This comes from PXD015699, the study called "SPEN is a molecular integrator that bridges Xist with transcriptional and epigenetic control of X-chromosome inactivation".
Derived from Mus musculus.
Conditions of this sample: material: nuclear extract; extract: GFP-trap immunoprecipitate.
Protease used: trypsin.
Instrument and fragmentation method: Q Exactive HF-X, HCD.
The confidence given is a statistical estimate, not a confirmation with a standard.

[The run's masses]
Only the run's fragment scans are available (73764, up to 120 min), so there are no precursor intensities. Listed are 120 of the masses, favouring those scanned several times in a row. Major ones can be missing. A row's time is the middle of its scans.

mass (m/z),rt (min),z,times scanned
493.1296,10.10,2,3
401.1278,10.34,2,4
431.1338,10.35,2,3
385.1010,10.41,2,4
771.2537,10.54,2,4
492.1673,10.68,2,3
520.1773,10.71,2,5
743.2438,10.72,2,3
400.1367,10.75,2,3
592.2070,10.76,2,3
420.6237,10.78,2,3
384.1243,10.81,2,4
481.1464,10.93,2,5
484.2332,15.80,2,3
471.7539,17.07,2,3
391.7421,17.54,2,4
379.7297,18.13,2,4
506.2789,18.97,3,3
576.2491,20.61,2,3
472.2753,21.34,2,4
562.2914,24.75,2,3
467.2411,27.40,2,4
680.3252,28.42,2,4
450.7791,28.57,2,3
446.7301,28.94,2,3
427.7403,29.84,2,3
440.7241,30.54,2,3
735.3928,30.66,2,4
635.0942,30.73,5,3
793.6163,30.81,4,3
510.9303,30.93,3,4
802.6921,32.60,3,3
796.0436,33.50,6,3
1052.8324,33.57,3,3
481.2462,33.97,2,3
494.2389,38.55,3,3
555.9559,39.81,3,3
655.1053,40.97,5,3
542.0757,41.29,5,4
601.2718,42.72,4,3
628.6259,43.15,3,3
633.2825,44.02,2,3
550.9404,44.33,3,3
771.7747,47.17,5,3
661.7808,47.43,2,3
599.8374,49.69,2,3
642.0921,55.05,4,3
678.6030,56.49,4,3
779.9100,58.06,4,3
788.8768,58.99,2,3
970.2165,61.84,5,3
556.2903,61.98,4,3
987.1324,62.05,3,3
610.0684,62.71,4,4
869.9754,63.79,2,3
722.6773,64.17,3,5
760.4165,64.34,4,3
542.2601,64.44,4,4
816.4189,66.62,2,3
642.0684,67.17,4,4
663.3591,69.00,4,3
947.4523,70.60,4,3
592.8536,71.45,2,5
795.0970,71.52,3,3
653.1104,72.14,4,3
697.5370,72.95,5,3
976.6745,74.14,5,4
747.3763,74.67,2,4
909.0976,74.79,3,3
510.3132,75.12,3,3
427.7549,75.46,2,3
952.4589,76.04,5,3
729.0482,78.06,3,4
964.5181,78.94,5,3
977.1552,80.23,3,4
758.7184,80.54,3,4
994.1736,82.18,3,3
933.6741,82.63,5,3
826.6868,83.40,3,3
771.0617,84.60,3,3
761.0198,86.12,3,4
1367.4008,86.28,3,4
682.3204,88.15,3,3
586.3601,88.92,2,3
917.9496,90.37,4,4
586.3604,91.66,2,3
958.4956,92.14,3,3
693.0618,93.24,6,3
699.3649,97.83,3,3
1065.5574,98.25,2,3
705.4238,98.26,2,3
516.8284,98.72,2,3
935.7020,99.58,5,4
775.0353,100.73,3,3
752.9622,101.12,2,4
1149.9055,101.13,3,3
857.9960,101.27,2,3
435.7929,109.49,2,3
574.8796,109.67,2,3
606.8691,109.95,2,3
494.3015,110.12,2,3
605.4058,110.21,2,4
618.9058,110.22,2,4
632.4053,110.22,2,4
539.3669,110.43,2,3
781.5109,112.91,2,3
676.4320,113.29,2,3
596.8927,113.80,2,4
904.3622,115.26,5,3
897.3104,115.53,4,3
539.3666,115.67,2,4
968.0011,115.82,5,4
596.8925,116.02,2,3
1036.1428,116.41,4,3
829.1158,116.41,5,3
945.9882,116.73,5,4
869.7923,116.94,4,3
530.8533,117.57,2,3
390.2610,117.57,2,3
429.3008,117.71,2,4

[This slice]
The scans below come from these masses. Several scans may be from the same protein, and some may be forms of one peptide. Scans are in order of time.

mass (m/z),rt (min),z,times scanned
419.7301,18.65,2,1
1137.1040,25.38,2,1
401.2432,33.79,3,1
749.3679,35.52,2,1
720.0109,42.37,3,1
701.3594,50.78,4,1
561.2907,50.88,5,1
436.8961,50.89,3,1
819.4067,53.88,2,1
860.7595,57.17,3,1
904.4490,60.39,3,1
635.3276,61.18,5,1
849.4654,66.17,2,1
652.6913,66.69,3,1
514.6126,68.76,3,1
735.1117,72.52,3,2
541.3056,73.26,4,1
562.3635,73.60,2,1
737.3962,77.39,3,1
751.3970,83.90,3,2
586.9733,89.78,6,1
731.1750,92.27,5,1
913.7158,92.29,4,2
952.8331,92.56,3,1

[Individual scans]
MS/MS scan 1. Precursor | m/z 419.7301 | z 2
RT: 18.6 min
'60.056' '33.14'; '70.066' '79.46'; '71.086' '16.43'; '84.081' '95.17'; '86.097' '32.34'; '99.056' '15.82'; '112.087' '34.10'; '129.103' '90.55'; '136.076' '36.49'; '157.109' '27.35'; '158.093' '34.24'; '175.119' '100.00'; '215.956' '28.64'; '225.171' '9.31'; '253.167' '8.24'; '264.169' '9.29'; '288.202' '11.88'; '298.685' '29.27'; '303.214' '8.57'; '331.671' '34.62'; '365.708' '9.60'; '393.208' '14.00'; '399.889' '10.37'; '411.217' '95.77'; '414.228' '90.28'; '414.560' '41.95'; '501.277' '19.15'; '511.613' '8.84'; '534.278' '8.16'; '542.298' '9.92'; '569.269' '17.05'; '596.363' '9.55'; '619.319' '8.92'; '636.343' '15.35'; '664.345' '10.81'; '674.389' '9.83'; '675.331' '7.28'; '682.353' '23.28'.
Proposed peptides:
1. RLGSSYR | 0.70
2. RIGSSYR | 0.25
Mass alone cannot separate the I and L versions.
Source protein: Paired amphipathic helix protein Sin3a (Sin3a, Q60520) (or a close relative)
Peak identities for the leading candidate: 175.119 is y1, 569.269 is y5, 682.353 is y6, 501.277 is b5, 664.345 is b6, 157.109 is y1-H2O, 158.093 is y1-NH3, 253.167 is b2-NH3, 636.343 is a6, 411.217 is p-NH3++, 86.097 is imm L/I, 112.087 is imm R-NH3, 136.076 is imm Y

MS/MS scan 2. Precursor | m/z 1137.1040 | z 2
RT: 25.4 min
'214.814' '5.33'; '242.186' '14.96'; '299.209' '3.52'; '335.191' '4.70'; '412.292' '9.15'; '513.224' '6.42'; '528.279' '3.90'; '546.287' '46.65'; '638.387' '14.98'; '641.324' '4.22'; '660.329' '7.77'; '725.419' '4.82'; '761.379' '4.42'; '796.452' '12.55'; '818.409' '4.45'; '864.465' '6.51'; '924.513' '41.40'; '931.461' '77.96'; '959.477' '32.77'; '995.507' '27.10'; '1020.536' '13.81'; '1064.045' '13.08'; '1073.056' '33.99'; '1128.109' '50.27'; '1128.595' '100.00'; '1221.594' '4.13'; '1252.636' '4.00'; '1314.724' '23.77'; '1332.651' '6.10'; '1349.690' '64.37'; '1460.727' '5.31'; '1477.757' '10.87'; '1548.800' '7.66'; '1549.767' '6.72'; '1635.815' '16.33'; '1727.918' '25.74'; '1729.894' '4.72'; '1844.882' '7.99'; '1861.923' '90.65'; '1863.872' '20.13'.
Proposed peptides:
1. LGIKPESAQPHRPTTNPNTSK | 0.99
Source protein: Cysteine and glycine-rich protein 2 (Csrp2, P97314)
Peak identities: 335.191 is y3, 546.287 is y5, 660.329 is y6, 761.379 is y7, 959.477 is y9, 1252.636 is y11, 1349.690 is y12, 1477.757 is y13, 1548.800 is y14, 1635.815 is y15, 818.409 is y15++, 1861.923 is y17, 931.461 is y17++, 995.507 is y18++, 412.292 is b4, 638.387 is b6, 725.419 is b7, 796.452 is b8, 924.513 is b9, 1314.724 is b12, 1727.918 is b16, 864.465 is b16++, 1020.536 is b19++, 1064.045 is b20++, 528.279 is y5-H2O, 1332.651 is y12-NH3, 1460.727 is y13-NH3, 1844.882 is y17-NH3, 1128.595 is p-NH3++, 242.186 is int. IK, 299.209 is int. GIK

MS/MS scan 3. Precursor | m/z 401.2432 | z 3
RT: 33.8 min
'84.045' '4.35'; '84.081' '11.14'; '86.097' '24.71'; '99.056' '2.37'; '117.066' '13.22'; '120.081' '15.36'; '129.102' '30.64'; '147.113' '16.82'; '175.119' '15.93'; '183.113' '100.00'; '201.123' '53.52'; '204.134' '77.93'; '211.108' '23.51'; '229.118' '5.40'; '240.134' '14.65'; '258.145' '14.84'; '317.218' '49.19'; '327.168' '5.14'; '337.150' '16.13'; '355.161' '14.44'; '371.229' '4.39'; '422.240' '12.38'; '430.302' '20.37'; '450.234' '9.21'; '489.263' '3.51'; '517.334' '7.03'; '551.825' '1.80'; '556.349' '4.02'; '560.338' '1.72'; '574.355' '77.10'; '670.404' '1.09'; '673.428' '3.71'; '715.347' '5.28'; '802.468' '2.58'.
Proposed peptides:
1. GSIINISSIIGK | 0.98
Source protein: (3R)-3-hydroxyacyl-CoA dehydrogenase (Hsd17b8, P50171)
Peak identities: 147.113 is y1, 204.134 is y2, 317.218 is y3, 430.302 is y4, 517.334 is y5, 258.145 is b3, 371.229 is b4, 129.102 is y1-H2O, 240.134 is b3-H2O, 117.066 is a2, 84.081 is imm K-NH3, 86.097 is imm L/I

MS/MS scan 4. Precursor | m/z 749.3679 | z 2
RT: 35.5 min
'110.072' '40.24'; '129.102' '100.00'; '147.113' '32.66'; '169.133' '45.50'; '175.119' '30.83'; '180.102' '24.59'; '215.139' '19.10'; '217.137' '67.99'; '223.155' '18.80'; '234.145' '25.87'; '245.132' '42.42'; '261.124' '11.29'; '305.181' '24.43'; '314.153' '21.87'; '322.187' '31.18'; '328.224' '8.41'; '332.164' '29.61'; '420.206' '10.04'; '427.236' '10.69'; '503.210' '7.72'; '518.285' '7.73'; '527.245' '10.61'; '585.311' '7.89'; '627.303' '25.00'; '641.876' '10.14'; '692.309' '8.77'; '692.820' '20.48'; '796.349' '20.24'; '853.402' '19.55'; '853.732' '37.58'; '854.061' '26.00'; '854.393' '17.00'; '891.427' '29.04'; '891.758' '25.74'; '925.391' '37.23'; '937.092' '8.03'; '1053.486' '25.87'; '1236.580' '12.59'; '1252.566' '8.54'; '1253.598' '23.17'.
Proposed peptides:
1. LMSLKESSMADASK | 0.99
Source protein: Paired amphipathic helix protein Sin3a (Sin3a, Q60520)
Peak identities: 147.113 is y1, 234.145 is y2, 305.181 is y3, 420.206 is y4, 796.349 is y8, 925.391 is y9, 1053.486 is y10, 527.245 is y10++, 1253.598 is y12, 627.303 is y12++, 692.820 is y13++, 245.132 is b2, 332.164 is b3, 129.102 is y1-H2O, 1236.580 is y12-NH3, 314.153 is b3-H2O, 427.236 is b4-H2O, 217.137 is a2

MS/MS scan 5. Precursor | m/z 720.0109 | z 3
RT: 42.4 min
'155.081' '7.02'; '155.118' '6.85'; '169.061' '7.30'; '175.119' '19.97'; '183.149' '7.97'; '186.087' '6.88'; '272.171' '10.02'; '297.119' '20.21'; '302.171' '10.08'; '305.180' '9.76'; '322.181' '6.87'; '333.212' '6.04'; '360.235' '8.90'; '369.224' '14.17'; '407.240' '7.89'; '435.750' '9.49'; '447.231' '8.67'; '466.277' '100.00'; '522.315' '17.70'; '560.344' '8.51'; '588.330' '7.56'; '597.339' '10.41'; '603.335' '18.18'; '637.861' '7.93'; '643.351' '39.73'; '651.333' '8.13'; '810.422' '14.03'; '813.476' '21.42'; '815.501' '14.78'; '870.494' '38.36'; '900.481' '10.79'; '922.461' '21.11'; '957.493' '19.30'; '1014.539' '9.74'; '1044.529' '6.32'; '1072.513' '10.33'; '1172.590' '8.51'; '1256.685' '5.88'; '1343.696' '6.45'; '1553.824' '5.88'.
Proposed peptides:
1. EGQEDQGLTKDFSNSPLHR | 0.90
Source protein: Polypyrimidine tract-binding protein 3 (Ptbp3, Q8BHD7)
Peak identities: 175.119 is y1, 522.315 is y4, 305.180 is y5++, 810.422 is y7, 957.493 is y8, 1072.513 is y9, 651.333 is y11++, 922.461 is y16++, 169.061 is b2-H2O, 297.119 is b3-H2O
Apparently also in the isolation window: KLASQGDSIGSQLGPIHPPPR, charge 3, m/z 719.06; its peaks: 272.171 is y2, 369.224 is y3, 466.277 is y4, 603.335 is y5, 813.476 is y7, 870.494 is y8, 900.481 is b9, 1044.529 is b11, 1172.590 is b12

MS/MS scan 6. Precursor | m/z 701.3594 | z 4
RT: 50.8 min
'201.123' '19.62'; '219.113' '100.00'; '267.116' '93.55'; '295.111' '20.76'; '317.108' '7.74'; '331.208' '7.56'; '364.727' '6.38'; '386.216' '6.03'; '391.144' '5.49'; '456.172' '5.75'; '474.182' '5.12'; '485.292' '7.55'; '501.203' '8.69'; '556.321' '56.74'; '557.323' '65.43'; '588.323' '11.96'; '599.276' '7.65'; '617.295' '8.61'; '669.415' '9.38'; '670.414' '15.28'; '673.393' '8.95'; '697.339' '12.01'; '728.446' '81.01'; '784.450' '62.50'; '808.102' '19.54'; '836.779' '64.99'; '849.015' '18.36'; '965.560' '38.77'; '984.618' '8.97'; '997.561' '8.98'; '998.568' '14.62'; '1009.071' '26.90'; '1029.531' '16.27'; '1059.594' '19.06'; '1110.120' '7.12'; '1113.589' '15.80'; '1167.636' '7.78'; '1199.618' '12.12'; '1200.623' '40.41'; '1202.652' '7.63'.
Proposed peptides:
1. YMSSDTTSPELREHLAQKPVFLPR | 0.90
Source protein: Paired amphipathic helix protein Sin3a (Sin3a, Q60520)
Peak identities: 728.446 is y6, 364.727 is y6++, 965.560 is y16++, 1009.071 is y17++, 1059.594 is y18++, 1110.120 is y19++, 1167.636 is y20++, 836.779 is y22+++, 295.111 is b2, 267.116 is a2, 391.144 is int. SSDT

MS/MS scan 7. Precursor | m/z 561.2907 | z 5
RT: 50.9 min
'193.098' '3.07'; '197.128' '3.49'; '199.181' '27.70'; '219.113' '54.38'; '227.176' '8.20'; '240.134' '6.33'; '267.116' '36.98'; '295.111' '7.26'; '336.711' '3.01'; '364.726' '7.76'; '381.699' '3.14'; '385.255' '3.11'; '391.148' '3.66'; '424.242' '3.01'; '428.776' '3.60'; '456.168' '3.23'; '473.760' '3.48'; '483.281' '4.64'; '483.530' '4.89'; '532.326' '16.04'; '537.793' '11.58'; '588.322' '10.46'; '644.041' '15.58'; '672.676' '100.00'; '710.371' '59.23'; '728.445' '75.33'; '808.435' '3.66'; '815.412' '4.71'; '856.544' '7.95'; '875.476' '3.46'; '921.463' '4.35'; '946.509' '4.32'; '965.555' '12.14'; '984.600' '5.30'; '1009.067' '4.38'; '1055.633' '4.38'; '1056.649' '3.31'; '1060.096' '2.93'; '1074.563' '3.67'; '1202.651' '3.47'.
The same neutral mass as scan 6, in a different charge state and at about the same time. Recurring here: scan 6's b2, y6, y6++, y16++ and y17++.
Proposed peptides:
1. YMSSDTTSPELREHLAQKPVFLPR | 0.90
Source protein: Paired amphipathic helix protein Sin3a (Sin3a, Q60520)
Peak identities: 385.255 is y3, 532.326 is y4, 728.445 is y6, 364.726 is y6++, 856.544 is y7, 428.776 is y7++, 984.600 is y8, 1055.633 is y9, 965.555 is y16++, 644.041 is y16+++, 1009.067 is y17++, 295.111 is b2, 1202.651 is y21-NH3++, 267.116 is a2, 391.148 is int. SSDT

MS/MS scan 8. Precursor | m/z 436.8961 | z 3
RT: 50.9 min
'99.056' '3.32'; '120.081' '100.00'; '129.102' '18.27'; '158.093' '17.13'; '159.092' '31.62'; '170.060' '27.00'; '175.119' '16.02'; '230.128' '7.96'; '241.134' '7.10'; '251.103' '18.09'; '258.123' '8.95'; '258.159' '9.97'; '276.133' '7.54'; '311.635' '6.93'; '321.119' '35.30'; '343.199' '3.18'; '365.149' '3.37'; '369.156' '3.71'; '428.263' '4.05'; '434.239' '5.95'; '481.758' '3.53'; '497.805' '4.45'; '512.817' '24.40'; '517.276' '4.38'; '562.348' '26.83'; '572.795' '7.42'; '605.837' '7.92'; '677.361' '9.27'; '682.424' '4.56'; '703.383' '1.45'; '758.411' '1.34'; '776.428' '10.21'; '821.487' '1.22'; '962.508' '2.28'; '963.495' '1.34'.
Proposed peptides:
1. FQAWVDKWTK | 0.99
Source protein: Paired amphipathic helix protein Sin3a (Sin3a, Q60520)
Peak identities: 434.239 is y3, 677.361 is y5, 776.428 is y6, 962.508 is y7, 481.758 is y7++, 517.276 is y8++, 276.133 is b2, 129.102 is y1-H2O, 758.411 is y6-H2O, 572.795 is y9-NH3++, 258.123 is b2-H2O, 343.199 is int. VDK, 120.081 is imm F, 159.092 is imm W

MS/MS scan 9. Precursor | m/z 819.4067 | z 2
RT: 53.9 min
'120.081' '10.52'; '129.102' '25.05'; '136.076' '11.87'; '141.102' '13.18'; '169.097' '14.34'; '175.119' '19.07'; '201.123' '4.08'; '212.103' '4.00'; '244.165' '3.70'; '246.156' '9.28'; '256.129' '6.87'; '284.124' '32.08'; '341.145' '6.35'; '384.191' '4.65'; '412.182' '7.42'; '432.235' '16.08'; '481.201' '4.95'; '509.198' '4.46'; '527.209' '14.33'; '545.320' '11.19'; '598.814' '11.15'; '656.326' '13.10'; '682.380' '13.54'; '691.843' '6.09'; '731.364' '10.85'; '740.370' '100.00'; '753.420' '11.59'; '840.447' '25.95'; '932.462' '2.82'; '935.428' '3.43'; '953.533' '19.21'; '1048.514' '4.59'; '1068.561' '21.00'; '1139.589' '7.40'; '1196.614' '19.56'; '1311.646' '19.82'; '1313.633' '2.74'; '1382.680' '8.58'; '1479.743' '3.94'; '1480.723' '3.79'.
Proposed peptides:
1. SAPADGADLSAHLWAR | 0.99
Source protein: 5'-nucleotidase domain containing 2 (Nt5dc2, A0A2I3BR81)
Peak identities: 175.119 is y1, 246.156 is y2, 432.235 is y3, 545.320 is y4, 682.380 is y5, 753.420 is y6, 840.447 is y7, 953.533 is y8, 1068.561 is y9, 1139.589 is y10, 1196.614 is y11, 598.814 is y11++, 1311.646 is y12, 656.326 is y12++, 1382.680 is y13, 691.843 is y13++, 1479.743 is y14, 740.370 is y14++, 256.129 is b3, 731.364 is y14-H2O++, 481.201 is b6-H2O, 141.102 is int. AP-CO, 169.097 is int. AP, 201.123 is int. LS, 284.124 is int. PAD, 341.145 is int. PADG, 412.182 is int. PADGA, 527.209 is int. PADGAD

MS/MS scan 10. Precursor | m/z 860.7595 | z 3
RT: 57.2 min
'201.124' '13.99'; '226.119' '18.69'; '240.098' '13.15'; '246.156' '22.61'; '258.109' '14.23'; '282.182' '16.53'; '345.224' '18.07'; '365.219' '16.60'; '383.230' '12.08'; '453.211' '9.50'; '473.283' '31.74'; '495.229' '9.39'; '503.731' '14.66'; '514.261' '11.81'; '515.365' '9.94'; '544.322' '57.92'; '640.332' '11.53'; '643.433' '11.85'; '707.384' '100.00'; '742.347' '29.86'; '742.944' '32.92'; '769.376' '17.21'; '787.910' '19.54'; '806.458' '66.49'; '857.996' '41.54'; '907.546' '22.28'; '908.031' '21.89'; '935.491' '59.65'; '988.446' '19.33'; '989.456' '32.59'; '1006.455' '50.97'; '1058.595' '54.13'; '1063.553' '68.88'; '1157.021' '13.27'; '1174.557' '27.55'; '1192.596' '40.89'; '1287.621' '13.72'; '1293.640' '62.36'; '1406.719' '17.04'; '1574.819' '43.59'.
Proposed peptides:
1. NAKEAGGNYTPALTEQEVYAQVAR | 0.99
Source protein: Paired amphipathic helix protein Sin3a (Sin3a, Q60520)
Peak identities: 246.156 is y2, 345.224 is y3, 473.283 is y4, 544.322 is y5, 707.384 is y6, 806.458 is y7, 935.491 is y8, 1063.553 is y9, 1192.596 is y10, 1293.640 is y11, 1406.719 is y12, 1574.819 is y14, 787.910 is y14++, 514.261 is b5, 742.347 is b8, 453.211 is b9++, 1006.455 is b10, 503.731 is b10++, 1174.557 is b12, 1287.621 is b13, 988.446 is b10-H2O, 240.098 is int. EQ-H2O, 258.109 is int. EQ, 282.182 is int. PAL, 383.230 is int. TPAL, 640.332 is int. PALTEQ

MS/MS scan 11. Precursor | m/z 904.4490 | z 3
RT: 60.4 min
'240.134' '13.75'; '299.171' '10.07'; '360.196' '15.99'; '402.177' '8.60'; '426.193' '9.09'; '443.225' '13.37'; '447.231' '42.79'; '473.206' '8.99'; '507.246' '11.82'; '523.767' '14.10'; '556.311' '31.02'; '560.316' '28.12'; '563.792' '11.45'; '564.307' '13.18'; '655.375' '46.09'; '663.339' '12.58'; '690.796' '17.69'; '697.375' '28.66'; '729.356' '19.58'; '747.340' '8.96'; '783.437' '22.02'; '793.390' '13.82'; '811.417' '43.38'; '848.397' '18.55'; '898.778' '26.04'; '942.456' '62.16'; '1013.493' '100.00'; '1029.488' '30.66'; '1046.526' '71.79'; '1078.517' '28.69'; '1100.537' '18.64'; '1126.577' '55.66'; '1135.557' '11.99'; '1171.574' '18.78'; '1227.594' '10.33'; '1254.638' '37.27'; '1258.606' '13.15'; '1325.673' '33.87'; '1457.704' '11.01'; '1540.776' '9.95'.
Proposed peptides:
1. KENALVQMADASQAQLAMNHLSGQR | 0.99
Source protein: Polypyrimidine tract-binding protein 3 (Ptbp3, Q8BHD7)
Peak identities: 360.196 is y3, 447.231 is y4, 560.316 is y5, 697.375 is y6, 811.417 is y7, 942.456 is y8, 1013.493 is y9, 507.246 is y9++, 1126.577 is y10, 563.792 is y10++, 1254.638 is y11, 1325.673 is y12, 663.339 is y12++, 1540.776 is y14, 1078.517 is y20++, 1227.594 is y23++, 443.225 is b4, 556.311 is b5, 655.375 is b6, 783.437 is b7, 1100.537 is b10, 1171.574 is b11, 1258.606 is b12, 1457.704 is b14, 729.356 is b14++, 793.390 is b15++, 240.134 is b2-H2O, 426.193 is b4-NH3, 898.778 is p-NH3+++, 299.171 is int. NAL

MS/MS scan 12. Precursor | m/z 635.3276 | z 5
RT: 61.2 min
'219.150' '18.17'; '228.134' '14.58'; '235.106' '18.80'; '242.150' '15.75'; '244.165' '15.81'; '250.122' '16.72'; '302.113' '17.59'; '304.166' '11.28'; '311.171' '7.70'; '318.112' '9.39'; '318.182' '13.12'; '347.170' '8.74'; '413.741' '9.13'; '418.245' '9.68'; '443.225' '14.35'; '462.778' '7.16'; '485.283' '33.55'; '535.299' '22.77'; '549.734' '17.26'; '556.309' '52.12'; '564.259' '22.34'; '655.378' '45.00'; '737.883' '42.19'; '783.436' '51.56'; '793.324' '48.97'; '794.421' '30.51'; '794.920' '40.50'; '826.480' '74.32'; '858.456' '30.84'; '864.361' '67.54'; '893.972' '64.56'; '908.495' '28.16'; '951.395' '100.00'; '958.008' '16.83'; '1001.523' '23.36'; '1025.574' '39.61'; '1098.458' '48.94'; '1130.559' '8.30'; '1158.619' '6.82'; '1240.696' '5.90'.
Relative to scan 11, this peptide measures about 461.28 Da heavier. The peaks in common include that scan's b4, b5, b6 and b7. Moved by the same mass, divided by the ion's charge: that scan's y4 to 908.495 (y8 here), y9++ to 737.883 (y13++ here), y10++ to 794.421 (y14++ here), y12++ to 893.972 (y16++ here).
Proposed peptides:
1. KENALVQMADASQAQLAMNHLSGQRLYGK | 0.90
Source protein: Polypyrimidine tract-binding protein 3 (Ptbp3, Q8BHD7)
Peak identities: 908.495 is y8, 737.883 is y13++, 794.421 is y14++, 858.456 is y15++, 893.972 is y16++, 958.008 is y17++, 1001.523 is y18++, 443.225 is b4, 556.309 is b5, 655.378 is b6, 783.436 is b7, 318.112 is int. MAD, 794.920 is y14++ 13C

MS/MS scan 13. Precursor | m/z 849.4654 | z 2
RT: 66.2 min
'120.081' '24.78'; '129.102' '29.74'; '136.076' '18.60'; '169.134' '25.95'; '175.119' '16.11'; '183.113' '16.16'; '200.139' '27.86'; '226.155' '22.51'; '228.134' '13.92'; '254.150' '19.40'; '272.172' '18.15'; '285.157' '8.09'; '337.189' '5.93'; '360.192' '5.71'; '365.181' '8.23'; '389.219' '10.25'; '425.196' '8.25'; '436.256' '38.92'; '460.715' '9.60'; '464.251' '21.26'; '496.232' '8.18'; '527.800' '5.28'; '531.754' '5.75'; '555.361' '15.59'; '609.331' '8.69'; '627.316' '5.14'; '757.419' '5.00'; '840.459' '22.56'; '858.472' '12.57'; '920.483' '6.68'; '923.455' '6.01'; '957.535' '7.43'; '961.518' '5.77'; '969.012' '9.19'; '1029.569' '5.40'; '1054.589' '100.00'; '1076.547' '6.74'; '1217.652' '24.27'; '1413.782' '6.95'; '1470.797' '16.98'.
Proposed peptides:
1. QVGPVYPVTSDIAVPR | 0.99
Source protein: Probable E3 ubiquitin-protein ligase DTX2 (Dtx2, Q8R3P2)
Peak identities: 175.119 is y1, 272.172 is y2, 555.361 is y5, 757.419 is y7, 858.472 is y8, 957.535 is y9, 1054.589 is y10, 527.800 is y10++, 1217.652 is y11, 609.331 is y11++, 1413.782 is y13, 1470.797 is y14, 228.134 is b2, 285.157 is b3, 840.459 is b8, 365.181 is b4-NH3, 464.251 is b5-NH3, 627.316 is b6-NH3, 200.139 is a2, 254.150 is int. VGP, 360.192 is int. PVY, 136.076 is imm Y

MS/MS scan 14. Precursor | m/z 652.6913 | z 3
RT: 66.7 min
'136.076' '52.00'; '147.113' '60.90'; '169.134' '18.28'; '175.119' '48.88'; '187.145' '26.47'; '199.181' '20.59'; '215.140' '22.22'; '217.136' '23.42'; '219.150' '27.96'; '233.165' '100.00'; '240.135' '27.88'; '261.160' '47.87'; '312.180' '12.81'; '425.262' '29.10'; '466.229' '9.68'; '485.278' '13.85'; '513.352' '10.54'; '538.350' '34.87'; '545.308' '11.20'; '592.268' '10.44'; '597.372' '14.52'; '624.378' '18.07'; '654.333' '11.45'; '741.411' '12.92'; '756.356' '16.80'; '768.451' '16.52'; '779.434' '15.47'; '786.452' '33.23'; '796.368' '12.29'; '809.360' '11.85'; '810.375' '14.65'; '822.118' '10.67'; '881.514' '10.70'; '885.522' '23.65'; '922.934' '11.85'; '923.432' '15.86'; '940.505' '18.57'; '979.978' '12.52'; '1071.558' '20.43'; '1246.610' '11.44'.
Proposed peptides:
1. TLRNLSTVMDDIHTVLK | 0.99
Source protein: Cell division cycle and apoptosis regulator protein 1 (Ccar1, Q8CH18)
Peak identities: 147.113 is y1, 597.372 is y5, 940.505 is y8, 1071.558 is y9, 215.140 is b2, 485.278 is b4, 786.452 is b7, 885.522 is b8, 1246.610 is b11, 768.451 is b7-H2O, 187.145 is a2

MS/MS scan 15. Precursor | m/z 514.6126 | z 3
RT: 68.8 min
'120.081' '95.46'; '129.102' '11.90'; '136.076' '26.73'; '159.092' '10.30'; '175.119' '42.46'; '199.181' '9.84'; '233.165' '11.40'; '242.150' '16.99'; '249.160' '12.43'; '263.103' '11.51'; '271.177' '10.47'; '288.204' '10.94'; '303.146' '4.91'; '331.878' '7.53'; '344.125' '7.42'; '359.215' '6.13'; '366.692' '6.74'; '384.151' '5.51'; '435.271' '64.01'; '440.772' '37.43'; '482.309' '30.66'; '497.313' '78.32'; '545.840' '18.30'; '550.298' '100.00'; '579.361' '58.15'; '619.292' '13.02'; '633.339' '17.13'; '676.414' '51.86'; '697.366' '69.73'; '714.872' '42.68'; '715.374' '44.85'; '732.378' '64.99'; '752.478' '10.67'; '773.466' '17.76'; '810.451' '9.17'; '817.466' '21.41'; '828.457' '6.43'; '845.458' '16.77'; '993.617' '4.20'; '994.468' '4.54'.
Proposed peptides:
1. IYRQGNLFDFLR | 0.99
Source protein: 5'-nucleotidase domain containing 2 (Nt5dc2, A0A2I3BR81)
Peak identities: 175.119 is y1, 288.204 is y2, 435.271 is y3, 550.298 is y4, 697.366 is y5, 810.451 is y6, 633.339 is y10++, 714.872 is y11++, 732.378 is b6, 366.692 is b6++, 845.458 is b7, 271.177 is y2-NH3, 249.160 is a2, 817.466 is a7, 263.103 is int. FD, 120.081 is imm F, 136.076 is imm Y, 715.374 is y11++ 13C
Apparently also in the isolation window: LQQLALGRLPPPPPPPLPR, charge 4, m/z 515.07; its peaks: 242.150 is b2, 482.309 is y4, 579.361 is y5, 676.414 is y6, 773.466 is y7, 993.617 is b9

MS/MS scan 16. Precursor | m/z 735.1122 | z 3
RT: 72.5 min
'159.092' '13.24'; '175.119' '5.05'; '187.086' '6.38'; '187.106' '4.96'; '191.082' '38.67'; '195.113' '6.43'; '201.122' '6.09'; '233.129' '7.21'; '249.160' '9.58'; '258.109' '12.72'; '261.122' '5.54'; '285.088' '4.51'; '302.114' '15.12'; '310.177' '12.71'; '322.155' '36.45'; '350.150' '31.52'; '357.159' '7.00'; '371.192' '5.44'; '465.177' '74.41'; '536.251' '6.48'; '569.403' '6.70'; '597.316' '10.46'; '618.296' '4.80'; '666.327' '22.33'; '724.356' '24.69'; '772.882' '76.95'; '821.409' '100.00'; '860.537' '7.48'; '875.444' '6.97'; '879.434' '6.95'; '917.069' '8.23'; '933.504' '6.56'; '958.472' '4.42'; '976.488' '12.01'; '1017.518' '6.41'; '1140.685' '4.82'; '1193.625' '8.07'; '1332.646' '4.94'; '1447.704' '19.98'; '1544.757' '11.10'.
Proposed peptides:
1. AADIIDGLRKNPSIAVPIVLK | 0.60
Source protein: Paired amphipathic helix protein Sin3a (Sin3a, Q60520), if the peptide is right
Peak identities: 569.403 is y5, 860.537 is y16++, 917.069 is y17++, 258.109 is b3, 371.192 is b4
Apparently also in the isolation window: YWDVPPPGFEHITPMQYK, charge 3, m/z 735.69; its peaks: 310.177 is y2, 350.150 is b2, 465.177 is b3, 666.327 is y5, 1017.518 is y8, 1447.704 is y12, 1544.757 is y13

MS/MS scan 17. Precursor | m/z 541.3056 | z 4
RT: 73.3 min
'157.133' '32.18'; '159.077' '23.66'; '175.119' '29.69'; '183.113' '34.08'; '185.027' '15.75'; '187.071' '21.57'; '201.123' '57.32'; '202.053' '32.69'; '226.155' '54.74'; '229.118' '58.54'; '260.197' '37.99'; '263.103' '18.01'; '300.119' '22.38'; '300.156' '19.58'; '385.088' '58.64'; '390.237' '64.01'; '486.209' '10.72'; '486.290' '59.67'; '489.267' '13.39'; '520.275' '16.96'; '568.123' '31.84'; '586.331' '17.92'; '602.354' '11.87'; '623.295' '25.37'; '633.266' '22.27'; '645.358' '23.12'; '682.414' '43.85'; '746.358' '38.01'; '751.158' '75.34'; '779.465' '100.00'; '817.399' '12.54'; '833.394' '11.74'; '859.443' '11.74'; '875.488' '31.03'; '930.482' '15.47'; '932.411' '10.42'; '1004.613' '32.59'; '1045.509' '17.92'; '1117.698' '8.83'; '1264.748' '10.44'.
Proposed peptides:
1. LDALSNFHFIPKPPVPEIK | 0.99
Source protein: U3 small nucleolar ribonucleoprotein protein MPP10 (Mphosph10, Q810V0)
Peak identities: 260.197 is y2, 486.290 is y4, 682.414 is y6, 779.465 is y7, 390.237 is y7++, 1004.613 is y9, 1117.698 is y10, 875.488 is y15++, 229.118 is b2, 300.156 is b3, 1045.509 is b9, 201.123 is a2, 159.077 is int. DA-CO, 187.071 is int. DA, 226.155 is int. PK, 486.209 is int. SNFH, 520.275 is int. PPVPE

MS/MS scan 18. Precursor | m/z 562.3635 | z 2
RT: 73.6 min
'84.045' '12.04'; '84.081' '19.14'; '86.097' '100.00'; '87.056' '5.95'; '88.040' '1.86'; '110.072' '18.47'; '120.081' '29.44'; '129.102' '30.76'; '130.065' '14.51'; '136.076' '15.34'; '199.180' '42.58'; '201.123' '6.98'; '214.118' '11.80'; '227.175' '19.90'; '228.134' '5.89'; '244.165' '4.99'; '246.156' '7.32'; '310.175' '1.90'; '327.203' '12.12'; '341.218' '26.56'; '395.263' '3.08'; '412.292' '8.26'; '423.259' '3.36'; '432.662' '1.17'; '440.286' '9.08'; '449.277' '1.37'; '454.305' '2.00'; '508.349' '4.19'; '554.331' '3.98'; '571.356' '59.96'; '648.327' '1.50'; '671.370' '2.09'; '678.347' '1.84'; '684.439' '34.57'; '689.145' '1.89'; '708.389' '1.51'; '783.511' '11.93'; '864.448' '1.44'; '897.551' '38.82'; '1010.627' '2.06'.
Proposed peptides:
1. LLNVLPVSLR | 0.99
Source protein: Oocyte-expressed protein homolog (Ooep, Q9CWE6)
Peak identities: 571.356 is y5, 684.439 is y6, 783.511 is y7, 897.551 is y8, 449.277 is y8++, 1010.627 is y9, 227.175 is b2, 341.218 is b3, 440.286 is b4, 554.331 is y5-NH3, 423.259 is b4-NH3, 199.180 is a2, 412.292 is a4, 201.123 is int. SL, 214.118 is int. NV, 228.134 is int. LN, 327.203 is int. LNV, 86.097 is imm L/I, 87.056 is imm N

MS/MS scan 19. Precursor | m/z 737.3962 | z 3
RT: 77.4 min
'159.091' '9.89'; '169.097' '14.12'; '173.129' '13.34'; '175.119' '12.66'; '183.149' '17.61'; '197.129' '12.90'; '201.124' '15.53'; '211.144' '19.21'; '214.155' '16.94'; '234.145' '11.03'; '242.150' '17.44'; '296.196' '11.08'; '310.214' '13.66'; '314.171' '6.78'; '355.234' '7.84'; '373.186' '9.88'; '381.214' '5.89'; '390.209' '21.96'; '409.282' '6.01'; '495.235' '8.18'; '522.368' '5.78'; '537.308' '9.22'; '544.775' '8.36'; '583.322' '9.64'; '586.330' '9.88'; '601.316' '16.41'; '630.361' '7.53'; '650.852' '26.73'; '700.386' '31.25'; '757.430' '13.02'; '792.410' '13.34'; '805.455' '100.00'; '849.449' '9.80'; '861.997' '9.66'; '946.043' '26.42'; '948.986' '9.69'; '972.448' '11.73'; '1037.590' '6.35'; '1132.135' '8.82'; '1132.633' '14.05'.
Proposed peptides:
1. LSLAEIYEQEYLKLNQQK | 0.60
Source protein: U3 small nucleolar ribonucleoprotein protein MPP10 (Mphosph10, Q810V0), if the peptide is right
Peak identities: 630.361 is y5, 792.410 is y12++, 948.986 is y15++, 201.124 is b2, 296.196 is b3-H2O, 173.129 is a2

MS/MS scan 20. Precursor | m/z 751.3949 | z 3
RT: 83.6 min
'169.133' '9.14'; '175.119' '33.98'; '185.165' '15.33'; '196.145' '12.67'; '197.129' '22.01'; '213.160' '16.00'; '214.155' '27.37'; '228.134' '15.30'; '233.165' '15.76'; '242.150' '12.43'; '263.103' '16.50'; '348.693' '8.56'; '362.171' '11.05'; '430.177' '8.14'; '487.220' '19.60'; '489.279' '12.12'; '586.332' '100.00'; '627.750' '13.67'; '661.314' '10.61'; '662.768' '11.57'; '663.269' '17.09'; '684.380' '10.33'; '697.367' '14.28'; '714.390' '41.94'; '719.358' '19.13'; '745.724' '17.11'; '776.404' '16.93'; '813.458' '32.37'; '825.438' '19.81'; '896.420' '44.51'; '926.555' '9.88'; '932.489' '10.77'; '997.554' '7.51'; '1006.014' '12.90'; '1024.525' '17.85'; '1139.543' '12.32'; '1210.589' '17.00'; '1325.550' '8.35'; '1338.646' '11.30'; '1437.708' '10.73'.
Proposed peptides:
1. QLFDVVIVQADKPNFFTDR | 0.99
Source protein: 5'-nucleotidase domain containing 2 (Nt5dc2, A0A2I3BR81)
Peak identities: 175.119 is y1, 896.420 is y7, 1024.525 is y8, 1139.543 is y9, 1210.589 is y10, 1338.646 is y11, 1437.708 is y12, 719.358 is y12++, 825.438 is y14++, 932.489 is y16++, 1006.014 is y17++, 242.150 is b2, 661.314 is y11-NH3++, 487.220 is b4-NH3, 684.380 is b6-H2O, 214.155 is a2, 745.724 is p-NH3+++, 185.165 is int. VI-CO, 213.160 is int. VI, 228.134 is int. VQ, 263.103 is int. FD, 362.171 is int. FDV

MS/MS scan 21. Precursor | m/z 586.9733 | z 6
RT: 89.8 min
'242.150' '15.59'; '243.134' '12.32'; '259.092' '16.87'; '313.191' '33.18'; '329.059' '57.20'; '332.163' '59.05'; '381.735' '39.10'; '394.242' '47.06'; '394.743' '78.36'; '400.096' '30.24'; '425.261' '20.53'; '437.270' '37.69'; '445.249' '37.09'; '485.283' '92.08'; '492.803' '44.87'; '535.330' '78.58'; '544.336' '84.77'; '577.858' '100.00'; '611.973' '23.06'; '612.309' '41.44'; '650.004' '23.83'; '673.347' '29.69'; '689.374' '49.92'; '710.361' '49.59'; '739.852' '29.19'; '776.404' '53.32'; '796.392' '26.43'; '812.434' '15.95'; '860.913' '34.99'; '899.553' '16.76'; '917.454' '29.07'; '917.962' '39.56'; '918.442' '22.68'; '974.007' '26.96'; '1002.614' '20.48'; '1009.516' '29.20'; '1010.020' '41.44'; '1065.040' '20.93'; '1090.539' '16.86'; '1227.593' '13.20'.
Proposed peptides:
1. M[Oxidation]ALIQLGSVEEAIQALIELHNHDLGENHHLR | 0.90
Source protein: Polypyrimidine tract-binding protein 3 (Ptbp3, Q8BHD7)
Peak identities: 425.261 is y3, 1090.539 is y9, 1227.593 is y10, 739.852 is y12++, 796.392 is y13++, 860.913 is y14++, 917.454 is y15++, 611.973 is y15+++, 974.007 is y16++, 1009.516 is y17++, 673.347 is y17+++, 332.163 is b3, 445.249 is b4, 1065.040 is y18-NH3++, 812.434 is b8-H2O, 612.309 is y15+++ 13C, 917.962 is y15++ 13C, 1010.020 is y17++ 13C

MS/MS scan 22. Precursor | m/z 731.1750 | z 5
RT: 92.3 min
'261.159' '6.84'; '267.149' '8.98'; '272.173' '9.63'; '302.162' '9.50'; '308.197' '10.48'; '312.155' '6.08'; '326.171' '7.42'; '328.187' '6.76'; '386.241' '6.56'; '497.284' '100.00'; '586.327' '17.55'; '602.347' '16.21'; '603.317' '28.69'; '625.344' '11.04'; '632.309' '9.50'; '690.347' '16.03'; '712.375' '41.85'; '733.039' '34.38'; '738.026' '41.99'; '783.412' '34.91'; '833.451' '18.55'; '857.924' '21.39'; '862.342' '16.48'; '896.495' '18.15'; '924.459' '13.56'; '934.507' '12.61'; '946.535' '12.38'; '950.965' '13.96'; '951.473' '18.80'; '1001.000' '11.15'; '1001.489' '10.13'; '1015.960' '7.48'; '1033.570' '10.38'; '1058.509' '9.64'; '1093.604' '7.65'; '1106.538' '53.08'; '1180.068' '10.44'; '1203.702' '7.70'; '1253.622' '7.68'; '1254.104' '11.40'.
Proposed peptides:
1. TVPAHVETVVLFFPDVWHCLPTRSEWETLSR | 0.60
Source protein: Cell division cycle and apoptosis regulator protein 1 (Ccar1, Q8CH18), if the peptide is right
Peak identities: 857.924 is y14++, 950.965 is y15++, 1106.538 is y18++, 738.026 is y18+++, 1180.068 is y19++, 1253.622 is y20++, 934.507 is b9, 1033.570 is b10, 312.155 is int. PDV, 951.473 is y15++ 13C

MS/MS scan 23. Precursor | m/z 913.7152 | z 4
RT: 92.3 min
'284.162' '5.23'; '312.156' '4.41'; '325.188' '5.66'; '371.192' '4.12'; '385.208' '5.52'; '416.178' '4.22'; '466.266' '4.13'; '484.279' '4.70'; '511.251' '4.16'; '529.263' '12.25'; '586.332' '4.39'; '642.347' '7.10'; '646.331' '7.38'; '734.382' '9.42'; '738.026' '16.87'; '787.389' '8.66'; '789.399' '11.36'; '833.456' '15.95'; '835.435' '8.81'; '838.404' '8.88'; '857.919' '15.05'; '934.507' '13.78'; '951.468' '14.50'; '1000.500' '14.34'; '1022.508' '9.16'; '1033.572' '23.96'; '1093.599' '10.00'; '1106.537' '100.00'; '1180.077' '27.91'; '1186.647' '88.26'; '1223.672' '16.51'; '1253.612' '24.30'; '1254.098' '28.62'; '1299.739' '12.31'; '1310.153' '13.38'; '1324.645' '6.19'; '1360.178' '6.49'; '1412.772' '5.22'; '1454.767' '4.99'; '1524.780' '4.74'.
Proposed peptides:
1. TVPAHVETVVLFFPDVWHCLPTRSEWETLSR | 0.90
Source protein: Cell division cycle and apoptosis regulator protein 1 (Ccar1, Q8CH18)
Peak identities: 789.399 is y13++, 857.919 is y14++, 1000.500 is y16++, 1106.537 is y18++, 738.026 is y18+++, 1180.077 is y19++, 1253.612 is y20++, 1310.153 is y21++, 734.382 is b7, 835.435 is b8, 934.507 is b9, 1033.572 is b10, 312.156 is int. PDV

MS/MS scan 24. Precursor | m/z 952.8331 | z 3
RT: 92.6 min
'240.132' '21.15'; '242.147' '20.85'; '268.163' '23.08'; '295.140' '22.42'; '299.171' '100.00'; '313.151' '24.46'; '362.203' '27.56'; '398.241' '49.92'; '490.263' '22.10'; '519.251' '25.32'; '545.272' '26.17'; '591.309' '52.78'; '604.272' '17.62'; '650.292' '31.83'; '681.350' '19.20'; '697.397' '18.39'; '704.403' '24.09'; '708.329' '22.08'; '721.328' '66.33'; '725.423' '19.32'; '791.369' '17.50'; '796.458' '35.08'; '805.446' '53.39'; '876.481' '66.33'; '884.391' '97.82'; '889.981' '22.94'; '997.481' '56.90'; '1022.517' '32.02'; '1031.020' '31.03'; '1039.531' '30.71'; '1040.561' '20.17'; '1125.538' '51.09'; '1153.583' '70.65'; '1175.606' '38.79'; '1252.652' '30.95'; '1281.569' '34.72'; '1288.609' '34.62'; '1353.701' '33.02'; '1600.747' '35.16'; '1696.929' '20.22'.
Proposed peptides:
1. GIQVVDLAPLGYNYTVNYATLTQTNK | 0.99
Source protein: Probable E3 ubiquitin-protein ligase DTX2 (Dtx2, Q8R3P2)
Peak identities: 362.203 is y3, 490.263 is y4, 591.309 is y5, 704.403 is y6, 805.446 is y7, 876.481 is y8, 1039.531 is y9, 1153.583 is y10, 1252.652 is y11, 1353.701 is y12, 1031.020 is y18++, 299.171 is b3, 398.241 is b4, 725.423 is b7, 796.458 is b8, 1022.517 is y9-NH3, 545.272 is int. PLGYN

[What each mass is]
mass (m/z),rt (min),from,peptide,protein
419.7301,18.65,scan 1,RLGSSYR (I or L uncertain),Sin3a (or a close relative)
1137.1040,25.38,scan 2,LGIKPESAQPHRPTTNPNTSK,Csrp2
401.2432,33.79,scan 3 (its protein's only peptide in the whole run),GSIINISSIIGK,Hsd17b8 (rests on one peptide)
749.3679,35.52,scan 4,LMSLKESSMADASK,Sin3a
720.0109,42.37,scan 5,EGQEDQGLTKDFSNSPLHR,Ptbp3
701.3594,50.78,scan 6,YMSSDTTSPELREHLAQKPVFLPR,Sin3a
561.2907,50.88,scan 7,YMSSDTTSPELREHLAQKPVFLPR,Sin3a
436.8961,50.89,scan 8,FQAWVDKWTK,Sin3a
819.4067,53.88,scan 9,SAPADGADLSAHLWAR,Nt5dc2
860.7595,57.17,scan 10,NAKEAGGNYTPALTEQEVYAQVAR,Sin3a
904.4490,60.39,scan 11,KENALVQMADASQAQLAMNHLSGQR,Ptbp3
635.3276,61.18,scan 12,KENALVQMADASQAQLAMNHLSGQRLYGK,Ptbp3
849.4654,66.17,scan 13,QVGPVYPVTSDIAVPR,Dtx2
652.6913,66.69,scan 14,TLRNLSTVMDDIHTVLK,Ccar1
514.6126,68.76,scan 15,IYRQGNLFDFLR,Nt5dc2
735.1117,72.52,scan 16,AADIIDGLRKNPSIAVPIVLK (uncertain),"Sin3a, if the peptide is right"
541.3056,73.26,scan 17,LDALSNFHFIPKPPVPEIK,Mphosph10
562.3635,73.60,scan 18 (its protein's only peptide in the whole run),LLNVLPVSLR,Ooep (rests on one peptide)
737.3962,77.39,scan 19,LSLAEIYEQEYLKLNQQK (uncertain),"Mphosph10, if the peptide is right"
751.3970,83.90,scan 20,QLFDVVIVQADKPNFFTDR,Nt5dc2
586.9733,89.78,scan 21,M[Oxidation]ALIQLGSVEEAIQALIELHNHDLGENHHLR,Ptbp3
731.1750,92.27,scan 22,TVPAHVETVVLFFPDVWHCLPTRSEWETLSR (uncertain),"Ccar1, if the peptide is right"
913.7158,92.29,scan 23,TVPAHVETVVLFFPDVWHCLPTRSEWETLSR,Ccar1
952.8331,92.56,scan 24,GIQVVDLAPLGYNYTVNYATLTQTNK,Dtx2

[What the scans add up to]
- Scans 1, 4, 6, 7, 8 and 10: 5 peptides of Paired amphipathic helix protein Sin3a (Sin3a, Q60520). These scans cover residues 341-364, 445-458, 554-560, 1106-1129 and 1211-1220 of its 1274 residues. 1 of the peptides could also come from a close relative. Scan 16 may belong here too.
- Scans 5, 11, 12 and 21: 4 peptides of Polypyrimidine tract-binding protein 3 (Ptbp3, Q8BHD7). These scans cover residues 366-394, 411-429 and 485-515 of its 523 residues.
- Scans 9, 15 and 20: 3 peptides of 5'-nucleotidase domain containing 2 (Nt5dc2, A0A2I3BR81). These scans cover residues 49-64, 322-340 and 366-377 of its 553 residues.
- Scans 13 and 24: 2 peptides of Probable E3 ubiquitin-protein ligase DTX2 (Dtx2, Q8R3P2). These scans cover residues 139-164 and 175-190 of its 619 residues.
- Scans 14 and 23: 2 peptides of Cell division cycle and apoptosis regulator protein 1 (Ccar1, Q8CH18). These scans cover residues 558-588 and 1110-1126 of its 1146 residues. Scan 22 may belong here too.